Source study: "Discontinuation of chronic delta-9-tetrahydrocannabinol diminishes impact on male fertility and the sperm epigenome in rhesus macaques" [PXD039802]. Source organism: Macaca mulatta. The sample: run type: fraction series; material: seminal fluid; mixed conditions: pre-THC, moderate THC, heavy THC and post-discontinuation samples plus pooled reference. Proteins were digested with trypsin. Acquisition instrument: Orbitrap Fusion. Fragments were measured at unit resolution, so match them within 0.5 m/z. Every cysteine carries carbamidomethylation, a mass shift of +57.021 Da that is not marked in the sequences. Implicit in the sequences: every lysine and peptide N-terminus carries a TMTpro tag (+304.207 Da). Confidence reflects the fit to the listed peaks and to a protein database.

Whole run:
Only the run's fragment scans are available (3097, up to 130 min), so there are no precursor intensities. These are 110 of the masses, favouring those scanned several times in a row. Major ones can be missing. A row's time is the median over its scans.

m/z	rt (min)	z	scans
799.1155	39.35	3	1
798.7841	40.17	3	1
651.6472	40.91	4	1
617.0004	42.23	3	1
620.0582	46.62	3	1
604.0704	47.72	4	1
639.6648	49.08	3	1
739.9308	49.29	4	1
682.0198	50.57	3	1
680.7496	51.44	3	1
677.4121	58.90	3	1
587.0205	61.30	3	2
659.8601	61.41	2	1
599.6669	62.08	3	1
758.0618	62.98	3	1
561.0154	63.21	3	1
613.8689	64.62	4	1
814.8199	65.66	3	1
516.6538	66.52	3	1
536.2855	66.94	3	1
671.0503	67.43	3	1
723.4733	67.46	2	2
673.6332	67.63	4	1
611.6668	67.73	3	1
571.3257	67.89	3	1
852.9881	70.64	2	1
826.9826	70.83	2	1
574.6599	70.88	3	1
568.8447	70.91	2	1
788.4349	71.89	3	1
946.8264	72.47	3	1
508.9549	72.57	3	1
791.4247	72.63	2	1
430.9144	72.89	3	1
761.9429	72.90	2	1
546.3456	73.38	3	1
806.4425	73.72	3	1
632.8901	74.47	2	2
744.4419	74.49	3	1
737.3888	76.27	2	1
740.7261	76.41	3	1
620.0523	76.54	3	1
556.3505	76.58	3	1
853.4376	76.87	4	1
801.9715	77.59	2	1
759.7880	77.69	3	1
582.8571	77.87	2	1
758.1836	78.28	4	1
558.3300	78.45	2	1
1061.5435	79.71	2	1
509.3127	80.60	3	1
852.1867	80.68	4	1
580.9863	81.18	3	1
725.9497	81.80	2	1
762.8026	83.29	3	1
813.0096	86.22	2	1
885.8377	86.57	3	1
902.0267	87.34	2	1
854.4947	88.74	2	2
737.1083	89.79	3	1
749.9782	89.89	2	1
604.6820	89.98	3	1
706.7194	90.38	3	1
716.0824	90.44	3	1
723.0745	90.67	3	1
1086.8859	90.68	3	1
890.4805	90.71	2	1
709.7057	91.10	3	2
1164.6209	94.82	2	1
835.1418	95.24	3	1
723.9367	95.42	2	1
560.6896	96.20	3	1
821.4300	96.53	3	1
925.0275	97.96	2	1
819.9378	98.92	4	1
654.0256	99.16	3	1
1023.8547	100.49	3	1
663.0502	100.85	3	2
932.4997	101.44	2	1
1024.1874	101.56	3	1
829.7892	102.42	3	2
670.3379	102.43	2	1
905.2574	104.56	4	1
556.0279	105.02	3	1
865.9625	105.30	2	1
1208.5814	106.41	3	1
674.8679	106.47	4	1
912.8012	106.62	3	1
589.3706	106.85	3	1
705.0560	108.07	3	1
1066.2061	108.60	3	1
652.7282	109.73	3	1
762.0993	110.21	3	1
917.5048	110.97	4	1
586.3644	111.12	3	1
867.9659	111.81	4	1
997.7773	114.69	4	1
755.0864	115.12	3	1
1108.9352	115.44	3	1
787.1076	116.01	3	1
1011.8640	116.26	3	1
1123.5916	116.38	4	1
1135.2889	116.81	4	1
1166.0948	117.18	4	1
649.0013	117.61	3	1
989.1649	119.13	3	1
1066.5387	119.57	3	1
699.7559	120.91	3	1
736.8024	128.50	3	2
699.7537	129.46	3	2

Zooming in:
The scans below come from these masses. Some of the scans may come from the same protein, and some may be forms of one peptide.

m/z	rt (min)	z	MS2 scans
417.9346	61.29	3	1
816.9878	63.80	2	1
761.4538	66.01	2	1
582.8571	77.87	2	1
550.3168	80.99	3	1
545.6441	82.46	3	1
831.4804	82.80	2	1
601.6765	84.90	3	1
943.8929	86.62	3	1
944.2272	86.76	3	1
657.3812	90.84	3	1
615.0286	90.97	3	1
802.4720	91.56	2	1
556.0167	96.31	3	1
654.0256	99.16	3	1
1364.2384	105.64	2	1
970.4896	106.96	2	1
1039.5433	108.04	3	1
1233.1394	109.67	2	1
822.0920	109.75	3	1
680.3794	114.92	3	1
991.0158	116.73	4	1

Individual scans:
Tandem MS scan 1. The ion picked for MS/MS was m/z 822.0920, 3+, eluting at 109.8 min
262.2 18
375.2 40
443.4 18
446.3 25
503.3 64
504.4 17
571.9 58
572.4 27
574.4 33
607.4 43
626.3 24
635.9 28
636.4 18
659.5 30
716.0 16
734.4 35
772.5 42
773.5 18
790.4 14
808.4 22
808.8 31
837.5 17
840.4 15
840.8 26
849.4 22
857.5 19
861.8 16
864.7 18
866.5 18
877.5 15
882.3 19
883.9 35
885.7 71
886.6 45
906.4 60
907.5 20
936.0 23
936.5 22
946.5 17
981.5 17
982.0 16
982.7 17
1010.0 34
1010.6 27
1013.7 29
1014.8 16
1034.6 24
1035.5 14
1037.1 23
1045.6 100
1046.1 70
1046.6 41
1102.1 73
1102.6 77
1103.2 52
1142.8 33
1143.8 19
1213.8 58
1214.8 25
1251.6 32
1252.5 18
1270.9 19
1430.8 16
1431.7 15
Peaks accounted for: b17^2 = 1045.6; b18^2 = 1102.1; b5 = 885.7; y5 = 503.3; y9 = 906.4; b8 = 1213.8; b5 13C = 886.6; b4 = 772.5; y3 = 375.2; y7 = 734.4; b16^2 = 1010.0; y6 = 574.4; b7 = 1142.8; y12 = 1251.6; b12^2 = 808.8; b3 = 659.5; b6 = 1013.7; b9^2 = 635.9; b8 13C = 1214.8; y4 = 446.3; y12^2 = 626.3; y10 = 1034.6; y8 = 849.4; y9 13C = 907.5; b9 = 1270.9; b7 13C = 1143.8; y12 13C = 1252.5; b4 13C = 773.5; y2 = 262.2; y5 13C = 504.4; b15^2 = 981.5; b10^2 = 716.0; b10 = 1430.8; b6 13C = 1014.8; b10 13C = 1431.7; y10 13C = 1035.5; y15^2 = 790.4
Hits:
* LLQLLQEAGCQGDCAGALSR, probability 99%

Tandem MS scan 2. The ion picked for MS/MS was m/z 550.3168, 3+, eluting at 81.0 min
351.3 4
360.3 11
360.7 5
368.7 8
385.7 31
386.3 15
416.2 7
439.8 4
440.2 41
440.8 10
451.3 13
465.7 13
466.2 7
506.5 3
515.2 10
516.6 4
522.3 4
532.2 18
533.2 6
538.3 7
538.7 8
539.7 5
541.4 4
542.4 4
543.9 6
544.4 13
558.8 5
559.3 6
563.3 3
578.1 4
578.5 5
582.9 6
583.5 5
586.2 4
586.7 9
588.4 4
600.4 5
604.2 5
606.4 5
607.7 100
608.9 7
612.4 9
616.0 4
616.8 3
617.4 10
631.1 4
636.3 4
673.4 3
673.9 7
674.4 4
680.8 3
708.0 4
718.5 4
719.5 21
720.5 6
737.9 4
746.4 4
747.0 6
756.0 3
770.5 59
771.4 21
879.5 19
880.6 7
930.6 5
Peaks accounted for: y7 = 770.5; b5^2 = 440.2; y7^2 = 385.7; b4 = 719.5; y7 13C = 771.4; b5 = 879.5; b7^2 = 532.2; y8^2 = 465.7; precursor-H2O^3 = 544.4; b4^2 = 360.3; b9^2 = 617.4; y4 = 515.2; y3 = 416.2; b5 13C = 880.6; b4 13C = 720.5; b3 = 606.4; y8 = 930.6; b3-H2O = 588.4; y9^2 = 522.3; y6 = 673.4
Hits:
* LSTLCPSAVLQR, probability 99%

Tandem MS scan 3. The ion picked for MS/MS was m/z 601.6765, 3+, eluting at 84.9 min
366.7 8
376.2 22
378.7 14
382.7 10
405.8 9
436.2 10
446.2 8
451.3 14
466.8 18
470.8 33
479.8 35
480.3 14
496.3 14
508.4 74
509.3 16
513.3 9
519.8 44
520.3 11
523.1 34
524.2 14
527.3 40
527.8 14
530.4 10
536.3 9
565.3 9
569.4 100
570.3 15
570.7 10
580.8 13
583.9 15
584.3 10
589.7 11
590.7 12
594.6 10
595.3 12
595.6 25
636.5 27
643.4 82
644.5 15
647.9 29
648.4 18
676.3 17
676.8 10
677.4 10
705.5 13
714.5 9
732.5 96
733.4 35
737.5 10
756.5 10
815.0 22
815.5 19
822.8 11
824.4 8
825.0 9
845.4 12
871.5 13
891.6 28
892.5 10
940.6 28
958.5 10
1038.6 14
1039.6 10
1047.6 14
Peaks accounted for: y5 = 569.4; y6 = 732.5; b4 = 643.4; b8-H2O^2 = 527.3; b7^2 = 479.8; y6 13C = 733.4; b7-H2O^2 or y13-H2O^3 = 470.8; b13^2 = 815.0; b1 = 376.2; y8^2 = 466.8; y5 13C = 570.3; b4 13C = 644.5; y9 = 1047.6; y10^2 = 580.8; b6 = 871.5; y7 = 845.4; b3 = 530.4; b7 = 958.5; b5 = 756.5; y13^2 or y6-H2O = 714.5; b8^2 = 536.3
Hits:
* APGLLDSLYGTVHR, probability 99%

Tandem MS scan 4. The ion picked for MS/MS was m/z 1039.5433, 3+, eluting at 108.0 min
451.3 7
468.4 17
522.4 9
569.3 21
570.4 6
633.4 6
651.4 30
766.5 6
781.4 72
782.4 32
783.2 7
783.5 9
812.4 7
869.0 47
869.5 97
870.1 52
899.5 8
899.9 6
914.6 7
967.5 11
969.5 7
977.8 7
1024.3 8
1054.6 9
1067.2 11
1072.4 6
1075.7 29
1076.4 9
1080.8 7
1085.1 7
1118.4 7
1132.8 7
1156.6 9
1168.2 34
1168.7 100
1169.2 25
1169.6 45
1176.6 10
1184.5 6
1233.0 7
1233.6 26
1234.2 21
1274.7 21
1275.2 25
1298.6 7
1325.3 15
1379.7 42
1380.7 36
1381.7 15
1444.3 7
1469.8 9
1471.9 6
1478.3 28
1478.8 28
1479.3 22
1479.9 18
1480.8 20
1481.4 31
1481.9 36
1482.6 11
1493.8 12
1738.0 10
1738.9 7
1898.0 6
Peaks accounted for: b4 = 781.4; y12^2 = 869.0; b9 = 1379.7; b9 13C = 1380.7; y17^2 = 1168.2; b4 13C = 782.4; y3 = 651.4; b2 = 569.3; b1 = 468.4; y10 = 1493.8; b5 = 967.5; y2 = 522.4; y1 = 451.3; b18^2 = 1233.0; y4 = 766.5; y3-H2O = 633.4; b2 13C = 570.4
Hits:
* YTPDWPSLDSRPLPSWFDEAK as its M+1 isotope, probability 30%

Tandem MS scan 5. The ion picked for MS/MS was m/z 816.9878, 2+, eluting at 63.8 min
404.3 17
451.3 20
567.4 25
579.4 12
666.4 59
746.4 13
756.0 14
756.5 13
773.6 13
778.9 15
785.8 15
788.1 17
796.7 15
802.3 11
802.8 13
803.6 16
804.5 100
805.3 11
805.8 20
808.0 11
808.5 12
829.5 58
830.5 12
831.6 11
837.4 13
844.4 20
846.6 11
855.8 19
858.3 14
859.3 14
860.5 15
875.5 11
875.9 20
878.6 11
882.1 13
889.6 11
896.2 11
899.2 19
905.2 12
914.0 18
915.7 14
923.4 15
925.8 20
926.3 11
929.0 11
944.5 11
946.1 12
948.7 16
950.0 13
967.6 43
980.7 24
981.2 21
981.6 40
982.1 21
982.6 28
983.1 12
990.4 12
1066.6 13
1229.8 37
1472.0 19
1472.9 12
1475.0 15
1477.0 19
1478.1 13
Peaks accounted for: y4 = 804.5; b3 = 666.4; b4 = 829.5; y5 = 967.6; y7 = 1229.8; b2 = 567.4; y1 = 451.3; b1 = 404.3; y6 = 1066.6; b4 13C = 830.5; y2 = 579.4; precursor-H2O^2 = 808.0
Hits:
* VYVYPQQK, probability 99%

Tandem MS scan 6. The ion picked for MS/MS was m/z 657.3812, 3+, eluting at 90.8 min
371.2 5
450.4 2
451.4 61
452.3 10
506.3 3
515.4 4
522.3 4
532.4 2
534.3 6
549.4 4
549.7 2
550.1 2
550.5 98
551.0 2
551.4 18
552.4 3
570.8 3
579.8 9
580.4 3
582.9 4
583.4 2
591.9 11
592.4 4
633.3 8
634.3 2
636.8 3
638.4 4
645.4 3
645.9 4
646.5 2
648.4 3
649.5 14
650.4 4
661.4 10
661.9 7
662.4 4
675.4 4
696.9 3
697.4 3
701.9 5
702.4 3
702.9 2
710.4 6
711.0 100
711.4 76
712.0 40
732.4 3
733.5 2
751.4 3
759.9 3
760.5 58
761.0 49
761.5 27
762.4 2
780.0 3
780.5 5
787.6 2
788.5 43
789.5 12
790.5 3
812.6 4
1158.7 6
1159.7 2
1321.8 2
Peaks accounted for: b10^2 = 711.0; y2 = 550.5; y1 = 451.4; b11^2 = 760.5; b4 = 788.5; y3 = 649.5; b4 13C = 789.5; y8^2 = 591.9; y1 13C = 452.3; b9^2 = 661.4; b8^2 = 579.8; b8 = 1158.7; b10-H2O^2 = 701.9; y4 = 812.6; y3 13C = 650.4; b3 = 675.4; b7^2 = 522.3; b2 = 515.4; y9^2 = 648.4; b8 13C = 1159.7; b9 = 1321.8; y2-H2O = 532.4
Hits:
* PICLPGTDYVVK, probability 90%

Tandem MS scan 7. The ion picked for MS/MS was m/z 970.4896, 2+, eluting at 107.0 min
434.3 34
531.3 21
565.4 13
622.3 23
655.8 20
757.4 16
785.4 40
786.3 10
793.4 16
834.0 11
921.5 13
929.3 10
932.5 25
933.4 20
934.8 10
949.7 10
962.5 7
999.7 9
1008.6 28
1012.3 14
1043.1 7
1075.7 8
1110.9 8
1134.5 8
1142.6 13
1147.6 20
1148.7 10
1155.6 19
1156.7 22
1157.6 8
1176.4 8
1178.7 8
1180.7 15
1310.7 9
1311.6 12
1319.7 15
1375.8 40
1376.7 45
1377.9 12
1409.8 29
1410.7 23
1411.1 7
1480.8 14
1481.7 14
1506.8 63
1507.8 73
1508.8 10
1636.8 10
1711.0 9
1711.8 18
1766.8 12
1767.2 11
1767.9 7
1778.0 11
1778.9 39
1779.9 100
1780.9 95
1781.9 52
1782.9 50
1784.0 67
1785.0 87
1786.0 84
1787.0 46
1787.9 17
Peaks accounted for: y12 13C = 1507.8; y12 = 1506.8; y11 = 1375.8; b4 = 785.4; b1 = 434.3; b9 = 1409.8; y8 = 1008.6; b5 = 932.5; b9 13C = 1410.7; b3 = 622.3; y4 = 531.3; b7 = 1147.6; y9 = 1155.6; a4 = 757.4; y6 = 793.4; b10 = 1480.8; b10 13C = 1481.7; b2 = 565.4; y7 = 921.5; b4 13C = 786.3; b7 13C = 1148.7; b8 = 1310.7
Hits:
* EMGYFSQYVAWVR, probability 99%

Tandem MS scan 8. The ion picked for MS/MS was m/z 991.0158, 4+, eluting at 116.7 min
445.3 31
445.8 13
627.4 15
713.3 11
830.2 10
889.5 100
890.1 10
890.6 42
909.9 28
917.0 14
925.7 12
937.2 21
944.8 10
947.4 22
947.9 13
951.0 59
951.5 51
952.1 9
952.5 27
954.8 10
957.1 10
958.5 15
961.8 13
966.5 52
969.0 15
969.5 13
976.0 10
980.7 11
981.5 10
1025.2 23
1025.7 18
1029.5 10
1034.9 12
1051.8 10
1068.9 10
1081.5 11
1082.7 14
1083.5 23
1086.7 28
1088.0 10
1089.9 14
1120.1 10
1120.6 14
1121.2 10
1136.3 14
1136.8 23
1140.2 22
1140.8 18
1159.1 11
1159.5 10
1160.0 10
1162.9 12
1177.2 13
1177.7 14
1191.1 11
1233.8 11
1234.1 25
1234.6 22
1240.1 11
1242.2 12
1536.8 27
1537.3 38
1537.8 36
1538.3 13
Peaks accounted for: y5 = 889.5; b11^2 = 951.0; y5^2 = 445.3; b21^2 = 1536.8; b14^2 or y23^3 = 1120.6; b15^2 = 1177.2
Hits:
* NSPDTNKYEGWPELLEMEGCLPPKPF, probability 90%

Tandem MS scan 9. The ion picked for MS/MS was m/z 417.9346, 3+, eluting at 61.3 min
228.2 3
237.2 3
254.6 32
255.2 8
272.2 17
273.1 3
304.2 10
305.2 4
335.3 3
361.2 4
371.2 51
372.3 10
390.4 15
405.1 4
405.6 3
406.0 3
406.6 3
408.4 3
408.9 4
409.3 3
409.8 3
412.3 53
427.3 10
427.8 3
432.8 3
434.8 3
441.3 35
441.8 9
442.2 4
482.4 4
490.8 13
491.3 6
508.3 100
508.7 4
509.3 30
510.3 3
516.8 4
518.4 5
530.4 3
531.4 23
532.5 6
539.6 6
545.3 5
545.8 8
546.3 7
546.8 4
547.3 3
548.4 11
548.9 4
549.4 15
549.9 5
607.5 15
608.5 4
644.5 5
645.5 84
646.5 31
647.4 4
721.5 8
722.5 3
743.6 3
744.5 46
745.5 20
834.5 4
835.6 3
Peaks accounted for: y4 = 508.3; b3 = 645.5; precursor-H2O^3 = 412.3; y3 = 371.2; b4 = 744.5; b5^2 = 441.3; y4^2 = 254.6; b3 13C = 646.5; b2 = 531.4; b4 13C = 745.5; y2 = 272.2; a1 = 390.4; y5 = 607.5; b6^2 = 490.8; y3 13C = 372.3; y5^2 = 304.2; y6 = 721.5; b2 13C = 532.5; y6^2 = 361.2; y7 = 834.5; y5 13C = 608.5; y6 13C = 722.5; y7 13C = 835.6
Hits:
* ILNVHVPR, probability 99%

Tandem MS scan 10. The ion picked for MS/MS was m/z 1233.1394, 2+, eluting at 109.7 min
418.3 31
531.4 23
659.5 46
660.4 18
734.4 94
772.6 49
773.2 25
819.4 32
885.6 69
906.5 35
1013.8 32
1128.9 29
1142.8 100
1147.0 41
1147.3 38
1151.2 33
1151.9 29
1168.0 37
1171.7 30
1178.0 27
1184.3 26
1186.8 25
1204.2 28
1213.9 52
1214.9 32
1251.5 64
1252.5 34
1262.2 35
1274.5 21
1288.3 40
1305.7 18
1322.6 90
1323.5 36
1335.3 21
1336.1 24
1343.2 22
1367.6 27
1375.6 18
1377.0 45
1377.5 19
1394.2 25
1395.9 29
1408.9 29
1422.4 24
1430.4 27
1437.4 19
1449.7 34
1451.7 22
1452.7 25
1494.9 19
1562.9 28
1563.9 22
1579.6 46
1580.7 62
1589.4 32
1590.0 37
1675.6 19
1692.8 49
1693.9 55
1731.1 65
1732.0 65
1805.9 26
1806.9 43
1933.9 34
Peaks accounted for: b7 = 1142.8; y7 = 734.4; y13 = 1322.6; b5 = 885.6; b13 = 1731.1; b13 13C = 1732.0; y12 = 1251.5; y16 13C = 1693.9; b8 = 1213.9; y16 = 1692.8; b4 = 772.6; b3 = 659.5; y15 = 1579.6; y13 13C = 1323.5; y9 = 906.5; y18 = 1933.9; y12 13C = 1252.5; b8 13C = 1214.9; b6 = 1013.8; b1 = 418.3; y17 = 1805.9; b2 = 531.4; y14 = 1451.7; b3 13C = 660.4
Hits:
* LLQLLQEAGCQGDCAGALSR as its M+1 isotope, probability 99%

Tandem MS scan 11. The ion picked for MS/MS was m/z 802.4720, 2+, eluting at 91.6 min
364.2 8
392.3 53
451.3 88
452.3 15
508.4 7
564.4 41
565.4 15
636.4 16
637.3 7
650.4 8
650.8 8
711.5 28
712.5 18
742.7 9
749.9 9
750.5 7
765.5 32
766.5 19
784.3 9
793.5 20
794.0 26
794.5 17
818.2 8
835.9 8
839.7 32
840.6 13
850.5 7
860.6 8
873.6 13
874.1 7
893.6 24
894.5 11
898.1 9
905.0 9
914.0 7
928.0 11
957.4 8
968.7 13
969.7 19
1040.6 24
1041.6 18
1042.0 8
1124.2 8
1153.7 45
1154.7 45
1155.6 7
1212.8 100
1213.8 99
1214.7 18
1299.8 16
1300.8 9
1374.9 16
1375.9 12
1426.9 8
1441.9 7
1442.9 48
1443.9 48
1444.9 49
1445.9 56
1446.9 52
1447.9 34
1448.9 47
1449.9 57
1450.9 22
Peaks accounted for: y7 = 1212.8; y1 = 451.3; b1 = 392.3; b7 = 1153.7; y2 = 564.4; b4 = 765.5; y4 = 839.7; y3 = 711.5; b6 = 1040.6; b5 = 893.6; precursor-H2O^2 = 793.5; b4 13C = 766.5; b6 13C = 1041.6; b3 = 636.4; y1 13C = 452.3; y2 13C = 565.4; y4 13C = 840.6; y5 = 968.7; b5 13C = 894.5; a1 = 364.2; b3 13C = 637.3
Hits:
* SPFEQFLK, probability 99%

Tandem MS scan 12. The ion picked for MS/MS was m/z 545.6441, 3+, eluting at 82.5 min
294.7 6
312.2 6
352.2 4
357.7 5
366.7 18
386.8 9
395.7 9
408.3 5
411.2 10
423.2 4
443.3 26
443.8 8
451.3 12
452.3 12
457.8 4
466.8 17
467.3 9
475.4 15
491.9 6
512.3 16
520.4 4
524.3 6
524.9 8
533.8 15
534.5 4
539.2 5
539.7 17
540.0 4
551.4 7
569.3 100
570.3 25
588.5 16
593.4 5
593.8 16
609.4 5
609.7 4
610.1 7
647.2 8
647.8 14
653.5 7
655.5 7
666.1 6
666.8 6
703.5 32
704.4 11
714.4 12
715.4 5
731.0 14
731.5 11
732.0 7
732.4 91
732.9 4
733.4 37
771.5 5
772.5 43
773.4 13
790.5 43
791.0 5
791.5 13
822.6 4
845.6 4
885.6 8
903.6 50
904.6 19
Against scan 3, this peptide measures about 168.10 Da lighter. The peaks in common include that scan's y5, y6, y7 and y8^2. Moved by the same mass, divided by the ion's charge: that scan's b4 to 475.4 (b2 here), b5 to 588.5 (b3 here), b6 to 703.5 (b4 here), b7 to 790.5 (b5 here), b13^2 to 731.0 (b11^2 here).
Peaks accounted for: y5 = 569.3; y6 = 732.4; b6 = 903.6; b5 = 790.5; b5-H2O = 772.5; b4 = 703.5; b6-H2O^2 = 443.3; y5 13C = 570.3; b6 13C = 904.6; y6^2 = 366.7; precursor-H2O^3 = 539.7; y8^2 = 466.8; b3 = 588.5; y4 = 512.3; b7^2 = 533.8; b2 = 475.4; b11^2 = 731.0; b5-H2O 13C = 773.4; y6-H2O = 714.4; b4 13C = 704.4; y3 = 411.2; b6-H2O = 885.6; y5-H2O = 551.4; y9^2 = 524.3; y2 = 312.2; y7^2 = 423.2; y7 = 845.6
Hits:
* GLLDSLYGTVHR, probability 99%

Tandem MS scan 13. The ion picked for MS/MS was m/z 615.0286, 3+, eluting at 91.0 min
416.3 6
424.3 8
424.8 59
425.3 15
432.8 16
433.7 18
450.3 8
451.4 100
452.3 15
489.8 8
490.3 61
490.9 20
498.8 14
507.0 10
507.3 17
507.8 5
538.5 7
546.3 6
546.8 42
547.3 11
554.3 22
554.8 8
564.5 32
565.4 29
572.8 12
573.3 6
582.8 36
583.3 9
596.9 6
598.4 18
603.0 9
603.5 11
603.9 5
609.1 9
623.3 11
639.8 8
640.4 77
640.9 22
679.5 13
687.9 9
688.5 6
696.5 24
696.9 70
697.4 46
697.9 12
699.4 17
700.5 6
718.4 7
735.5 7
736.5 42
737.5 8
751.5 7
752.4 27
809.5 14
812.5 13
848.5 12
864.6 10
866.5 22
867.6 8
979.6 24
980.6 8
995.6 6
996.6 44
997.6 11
Peaks accounted for: y1 = 451.4; b10^2 = 696.9; b6^2 = 490.3; b5-H2O^2 = 424.8; y4 = 736.5; b8^2 = 582.8; y2 = 564.5; b6 = 979.6; b7^2 = 554.3; b5 = 866.5; b5^2 = 433.7; y5^2 = 432.8; y1 13C = 452.3; b4 = 809.5; y3 = 679.5; b5-H2O = 848.5; y5 = 864.6; precursor-H2O^3 = 609.1; y4 13C = 737.5; y9^2 = 639.8; b5 13C = 867.6; b6 13C = 980.6; y4-H2O = 718.4
Hits:
* IM(ox)MLGIQGDLK, probability 95%

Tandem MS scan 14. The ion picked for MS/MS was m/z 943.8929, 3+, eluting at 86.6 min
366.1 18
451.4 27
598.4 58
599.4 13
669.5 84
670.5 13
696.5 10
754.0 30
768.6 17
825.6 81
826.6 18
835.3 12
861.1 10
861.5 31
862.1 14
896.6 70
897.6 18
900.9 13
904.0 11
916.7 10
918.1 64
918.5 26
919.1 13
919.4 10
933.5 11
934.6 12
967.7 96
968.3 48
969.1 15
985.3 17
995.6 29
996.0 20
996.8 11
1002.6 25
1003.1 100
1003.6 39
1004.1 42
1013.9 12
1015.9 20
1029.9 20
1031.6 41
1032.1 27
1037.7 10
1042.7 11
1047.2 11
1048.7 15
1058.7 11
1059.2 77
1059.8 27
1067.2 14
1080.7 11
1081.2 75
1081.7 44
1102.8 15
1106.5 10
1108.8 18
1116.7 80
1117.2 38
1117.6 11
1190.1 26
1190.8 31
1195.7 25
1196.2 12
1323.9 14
Peaks accounted for: b14^2 = 1003.1; b13^2 = 967.7; y3 = 669.5; y5 = 825.6; b17^2 = 1116.7; b16^2 = 1081.2; y6 = 896.6; b12^2 = 918.1; y2 = 598.4; b15^2 = 1031.6; b11^2 = 861.5; b9^2 = 754.0; y7 = 995.6; y1 = 451.4; b18^2 = 1190.1; y6 13C = 897.6; y5 13C = 826.6; y8 = 1108.8; y4 = 768.6; y10 = 1323.9; y2 13C = 599.4; y3 13C = 670.5; y18^2 = 1047.2; y16^2 = 933.5; b8^2 = 696.5
Hits:
* KVQGGALEDSQLVAGVAFK, probability 99%

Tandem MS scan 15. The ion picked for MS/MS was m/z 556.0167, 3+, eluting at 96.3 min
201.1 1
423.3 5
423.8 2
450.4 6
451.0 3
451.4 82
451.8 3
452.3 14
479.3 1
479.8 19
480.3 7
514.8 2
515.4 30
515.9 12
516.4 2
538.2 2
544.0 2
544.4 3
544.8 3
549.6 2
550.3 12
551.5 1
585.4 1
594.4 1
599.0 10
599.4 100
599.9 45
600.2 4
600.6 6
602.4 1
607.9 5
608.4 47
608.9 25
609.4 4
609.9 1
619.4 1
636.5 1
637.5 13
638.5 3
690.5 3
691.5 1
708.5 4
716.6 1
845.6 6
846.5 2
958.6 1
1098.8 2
Peaks accounted for: b9-H2O^2 = 599.4; y1 = 451.4; b9^2 = 608.4; b7^2 = 515.4; b6^2 = 479.8; y3 = 637.5; b5 = 845.6; b5^2 = 423.3; y4 = 708.5; y4-H2O = 690.5; y3 13C = 638.5; b5 13C = 846.5; b6 = 958.6; b3 = 602.4; y4-H2O 13C = 691.5
Hits:
* ALLNELASVK, probability 99%

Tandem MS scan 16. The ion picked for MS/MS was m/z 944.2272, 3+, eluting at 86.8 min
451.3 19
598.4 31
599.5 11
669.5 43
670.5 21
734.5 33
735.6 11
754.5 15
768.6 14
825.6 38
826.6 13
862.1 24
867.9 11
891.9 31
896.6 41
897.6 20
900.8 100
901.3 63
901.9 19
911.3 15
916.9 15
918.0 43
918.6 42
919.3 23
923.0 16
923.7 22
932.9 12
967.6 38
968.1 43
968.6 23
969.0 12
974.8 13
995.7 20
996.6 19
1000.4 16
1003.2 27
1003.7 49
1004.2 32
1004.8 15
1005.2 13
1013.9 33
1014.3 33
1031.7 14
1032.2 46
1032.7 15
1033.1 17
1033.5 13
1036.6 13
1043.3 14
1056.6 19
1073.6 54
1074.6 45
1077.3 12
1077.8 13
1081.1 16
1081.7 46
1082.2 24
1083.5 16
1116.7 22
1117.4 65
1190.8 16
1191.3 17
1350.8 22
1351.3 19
Compared with scan 14, this peptide measures about 1.00 Da heavier. Shared peaks include that scan's b13^2, y1, y2, y3, y4, y5, y6 and y7.
Peaks accounted for: b17^2 = 1117.4; b14^2 = 1003.7; b15^2 = 1032.2; b16^2 = 1081.7; y3 = 669.5; b13^2 = 968.1; b12^2 = 918.6; y6 = 896.6; y5 = 825.6; y2 = 598.4; b11^2 = 862.1; y3 13C = 670.5; y7 = 995.7; y6 13C = 897.6; y1 = 451.3; b18^2 = 1190.8; b9^2 = 754.5; y4 = 768.6; y5 13C = 826.6; y2 13C = 599.5
Hits:
* KVQ(deam)GGALEDSQLVAGVAFK, probability 80%
* KVQGGALEDSQ(deam)LVAGVAFK, probability 5%

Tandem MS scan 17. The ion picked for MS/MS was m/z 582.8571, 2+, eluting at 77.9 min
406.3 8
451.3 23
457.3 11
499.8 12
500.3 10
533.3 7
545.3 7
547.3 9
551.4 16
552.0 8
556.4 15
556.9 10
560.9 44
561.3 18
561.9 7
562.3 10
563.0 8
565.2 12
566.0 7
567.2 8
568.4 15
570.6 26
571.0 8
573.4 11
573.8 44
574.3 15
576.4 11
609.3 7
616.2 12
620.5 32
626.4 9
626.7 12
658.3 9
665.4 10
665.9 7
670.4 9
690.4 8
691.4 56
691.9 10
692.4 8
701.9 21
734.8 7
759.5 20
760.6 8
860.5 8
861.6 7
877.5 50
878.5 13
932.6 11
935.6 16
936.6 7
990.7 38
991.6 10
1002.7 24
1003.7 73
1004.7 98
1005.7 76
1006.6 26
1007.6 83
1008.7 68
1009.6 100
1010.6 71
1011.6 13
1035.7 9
Peaks accounted for: b4 = 691.4; b5 = 877.5; precursor-H2O^2 = 573.8; b6 = 990.7; b3 = 620.5; y6 = 759.5; b5 13C = 878.5; y3-NH3 = 457.3; b6 13C = 991.6; y5 = 658.3; b1 = 406.3; y6 13C = 760.6; b5-NH3 = 860.5; y4 = 545.3
Hits:
* TTLAWLR, probability 99%

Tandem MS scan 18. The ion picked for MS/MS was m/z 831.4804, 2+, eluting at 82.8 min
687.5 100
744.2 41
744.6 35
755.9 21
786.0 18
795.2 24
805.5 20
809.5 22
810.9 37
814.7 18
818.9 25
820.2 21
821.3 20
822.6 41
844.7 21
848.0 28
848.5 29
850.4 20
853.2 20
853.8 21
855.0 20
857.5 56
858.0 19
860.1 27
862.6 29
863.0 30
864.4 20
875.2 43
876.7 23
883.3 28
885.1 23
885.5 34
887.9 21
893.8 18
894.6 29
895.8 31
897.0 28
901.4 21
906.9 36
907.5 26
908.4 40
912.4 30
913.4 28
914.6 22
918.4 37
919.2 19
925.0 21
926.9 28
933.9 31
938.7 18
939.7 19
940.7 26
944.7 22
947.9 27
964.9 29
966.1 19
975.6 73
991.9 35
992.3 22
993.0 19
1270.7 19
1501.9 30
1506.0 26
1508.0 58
Peaks accounted for: y6 = 687.5; b7 = 975.6; precursor-H2O^2 = 822.6; y12 = 1270.7
Hits:
* SGALNLDITGQLR, probability 55%

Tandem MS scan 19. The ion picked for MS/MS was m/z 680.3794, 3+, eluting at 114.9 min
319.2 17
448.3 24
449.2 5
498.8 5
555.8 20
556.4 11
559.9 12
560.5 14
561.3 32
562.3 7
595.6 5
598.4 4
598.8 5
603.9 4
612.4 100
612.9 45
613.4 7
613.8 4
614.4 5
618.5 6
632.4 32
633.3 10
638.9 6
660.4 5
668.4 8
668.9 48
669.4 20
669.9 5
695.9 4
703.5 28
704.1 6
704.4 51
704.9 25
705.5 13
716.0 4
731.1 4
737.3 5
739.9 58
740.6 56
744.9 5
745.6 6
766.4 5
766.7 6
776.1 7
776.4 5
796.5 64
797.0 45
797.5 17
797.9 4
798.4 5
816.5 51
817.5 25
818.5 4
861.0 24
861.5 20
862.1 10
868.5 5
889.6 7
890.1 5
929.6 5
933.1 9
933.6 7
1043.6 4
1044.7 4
Peaks accounted for: b8^2 = 612.4; b12^2 = 796.5; b11^2 = 739.9; b10^2 = 704.4; y8 = 816.5; b9^2 = 668.9; y5 = 561.3; y6 = 632.4; y7 = 703.5; y8 13C = 817.5; b13^2 = 861.0; y4 = 448.3; b7^2 = 555.8; y3 = 319.2; y6 13C = 633.3; b15^2 = 933.1; b14^2 = 889.6; y14^2 = 776.1; y5 13C = 562.3; b3 = 618.5; y4 13C = 449.2; b5 = 868.5; y9 = 929.6; y10 = 1043.6
Hits:
* IAESYQNILAAIEGSR, probability 99%

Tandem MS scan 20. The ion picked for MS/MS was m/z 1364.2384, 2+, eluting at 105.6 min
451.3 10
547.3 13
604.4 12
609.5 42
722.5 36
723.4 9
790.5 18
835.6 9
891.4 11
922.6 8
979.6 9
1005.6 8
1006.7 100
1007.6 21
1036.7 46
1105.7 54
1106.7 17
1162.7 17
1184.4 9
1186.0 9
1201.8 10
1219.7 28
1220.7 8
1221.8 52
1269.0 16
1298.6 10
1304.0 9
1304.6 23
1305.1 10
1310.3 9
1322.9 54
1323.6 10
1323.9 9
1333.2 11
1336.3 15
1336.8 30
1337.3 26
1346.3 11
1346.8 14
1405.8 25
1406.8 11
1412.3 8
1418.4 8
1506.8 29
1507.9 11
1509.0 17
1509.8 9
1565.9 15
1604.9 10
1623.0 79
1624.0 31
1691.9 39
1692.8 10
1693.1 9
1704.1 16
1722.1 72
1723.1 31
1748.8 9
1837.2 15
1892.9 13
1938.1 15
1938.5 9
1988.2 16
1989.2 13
Peaks accounted for: b6 = 1006.7; y14 = 1623.0; y15 = 1722.1; b7 = 1105.7; y11 = 1322.9; y10 = 1221.8; y8 = 1036.7; y3 = 609.5; b13 = 1691.9; y4 = 722.5; y15 13C = 1723.1; y14 13C = 1624.0; b11 = 1506.8; b9 = 1219.7; b10 = 1405.8; b6 13C = 1007.6; b4 = 790.5; b8 = 1162.7; y12 = 1509.0; b7 13C = 1106.7; y15-H2O = 1704.1; y13 = 1565.9; y16 = 1837.2; y17 = 1938.1; b2 = 547.3; b16 = 1892.9; b3 = 604.4; b5 = 891.4; b10 13C = 1406.8; b11 13C = 1507.9; y14-H2O = 1604.9; y1 = 451.3; b9-H2O = 1201.8; b13 13C = 1692.8; y5 = 835.6; y12 13C = 1509.8; y7 = 979.6; y4 13C = 723.4; b9 13C = 1220.7; y6 = 922.6
Hits:
* EIGWTDVGGWTGQGGSILGTK, probability 99%

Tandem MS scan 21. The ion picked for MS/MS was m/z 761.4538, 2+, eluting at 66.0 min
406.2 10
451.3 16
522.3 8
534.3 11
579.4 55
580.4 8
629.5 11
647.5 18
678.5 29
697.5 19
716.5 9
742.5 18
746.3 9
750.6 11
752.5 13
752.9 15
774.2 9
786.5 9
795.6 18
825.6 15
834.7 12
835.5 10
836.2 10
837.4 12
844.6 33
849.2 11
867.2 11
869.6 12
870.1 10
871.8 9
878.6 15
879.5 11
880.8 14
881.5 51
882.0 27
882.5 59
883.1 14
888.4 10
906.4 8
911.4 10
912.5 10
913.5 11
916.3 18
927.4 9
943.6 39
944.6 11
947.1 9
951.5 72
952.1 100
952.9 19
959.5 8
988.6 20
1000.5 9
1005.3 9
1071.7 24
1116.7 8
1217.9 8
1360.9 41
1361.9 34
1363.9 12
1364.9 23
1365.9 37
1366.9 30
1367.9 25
Peaks accounted for: y3 = 579.4; b5 = 943.6; b4 = 844.6; y4 = 678.5; b7 = 1071.7; y6 = 988.6; b3 = 697.5; y1 = 451.3; y5 = 825.6; precursor-H2O^2 = 752.5; b2 = 534.3; b5 13C = 944.6; b1 = 406.2; b6 = 1000.5; y7 = 1116.7; y3 13C = 580.4; y2 = 522.3
Hits:
* TQYFVGAK, probability 99%

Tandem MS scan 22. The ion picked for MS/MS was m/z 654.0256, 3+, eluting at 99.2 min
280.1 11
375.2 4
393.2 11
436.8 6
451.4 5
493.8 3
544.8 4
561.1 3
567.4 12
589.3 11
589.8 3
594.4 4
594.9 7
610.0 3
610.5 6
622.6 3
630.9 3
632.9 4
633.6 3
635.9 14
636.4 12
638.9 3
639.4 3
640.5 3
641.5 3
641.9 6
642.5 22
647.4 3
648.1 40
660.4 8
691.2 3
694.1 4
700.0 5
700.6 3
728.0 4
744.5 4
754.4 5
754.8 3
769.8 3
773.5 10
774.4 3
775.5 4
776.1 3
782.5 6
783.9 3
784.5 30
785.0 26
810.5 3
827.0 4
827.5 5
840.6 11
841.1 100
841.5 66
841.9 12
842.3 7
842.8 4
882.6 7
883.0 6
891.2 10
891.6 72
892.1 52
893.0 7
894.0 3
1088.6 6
Peaks accounted for: b13^2 = 841.1; b14^2 = 891.6; precursor-H2O^3 = 648.1; b12^2 = 784.5; b4-H2O or y11-NH3^2 = 642.5; b9^2 = 635.9; b8^2 = 567.4; y2 = 280.1; y3 = 393.2; b5 = 773.5; b4 = 660.4; y9 = 1088.6; y7 = 827.5; y9^2 = 544.8; y10^2 = 594.4; y3-H2O = 375.2; b5 13C = 774.4
Hits:
* QGGLLVNFHPSILTC, probability 99%

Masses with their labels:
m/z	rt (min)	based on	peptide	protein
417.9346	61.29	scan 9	ILNVHVPR	BPIFB2
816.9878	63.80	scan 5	VYVYPQQK	EXT1
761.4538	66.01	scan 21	TQYFVGAK	FUCA1
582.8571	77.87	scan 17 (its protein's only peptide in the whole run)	TTLAWLR	JMJD8 (rests on one peptide)
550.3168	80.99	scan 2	LSTLCPSAVLQR	CAND1
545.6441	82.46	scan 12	GLLDSLYGTVHR	PROM2
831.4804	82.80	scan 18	SGALNLDITGQLR (uncertain)	BPIFB2, if the peptide is right
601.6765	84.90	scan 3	APGLLDSLYGTVHR	PROM2
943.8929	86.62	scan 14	KVQGGALEDSQLVAGVAFK	CCT7
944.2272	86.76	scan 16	KVQ(deam)GGALEDSQLVAGVAFK (site uncertain)	CCT7
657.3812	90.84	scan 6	PICLPGTDYVVK	-
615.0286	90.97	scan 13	IM(ox)MLGIQGDLK	FUCA1
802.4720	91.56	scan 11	SPFEQFLK	FAM3D
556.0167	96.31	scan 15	ALLNELASVK	PROM2
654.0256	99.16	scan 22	QGGLLVNFHPSILTC	CAND1
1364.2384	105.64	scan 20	EIGWTDVGGWTGQGGSILGTK	PFKP
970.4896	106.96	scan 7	EMGYFSQYVAWVR	PROM2
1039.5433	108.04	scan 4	YTPDWPSLDSRPLPSWFDEAK as its M+1 isotope (only a guess)	FUCA1, if the peptide is right
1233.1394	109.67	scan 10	LLQLLQEAGCQGDCAGALSR as its M+1 isotope	PROM2
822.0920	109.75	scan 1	LLQLLQEAGCQGDCAGALSR	PROM2
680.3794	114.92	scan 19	IAESYQNILAAIEGSR	EXT1
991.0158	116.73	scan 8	NSPDTNKYEGWPELLEMEGCLPPKPF	FAM3D

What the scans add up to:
- Scans 1, 3, 7, 10, 12 and 15: 5 peptides of Prominin 2 (PROM2, A0A5F8ALX6). These scans cover residues 56-69, 86-95, 294-313 and 734-746 of its 834 residues.
- Scans 2 and 22: 2 peptides of Cullin associated and neddylation dissociated 1 (CAND1, H9EMN0). These scans cover residues 165-179 and 1130-1141 of its 1230 residues.
- Scans 5 and 19: 2 peptides of Exostosin-1 (EXT1, F7F8Y3). These scans cover residues 116-123 and 127-142 of its 746 residues.
- Scans 8 and 11: 2 peptides of FAM3 metabolism regulating signaling molecule D (FAM3D, A0A5F7ZB60). These scans cover residues 195-228 of its 228 residues.
- Scans 13 and 21: 2 peptides of Tissue alpha-L-fucosidase (FUCA1, F6Z3H3). These scans cover residues 307-314 and 525-535 of its 570 residues. Scan 4 may belong here too.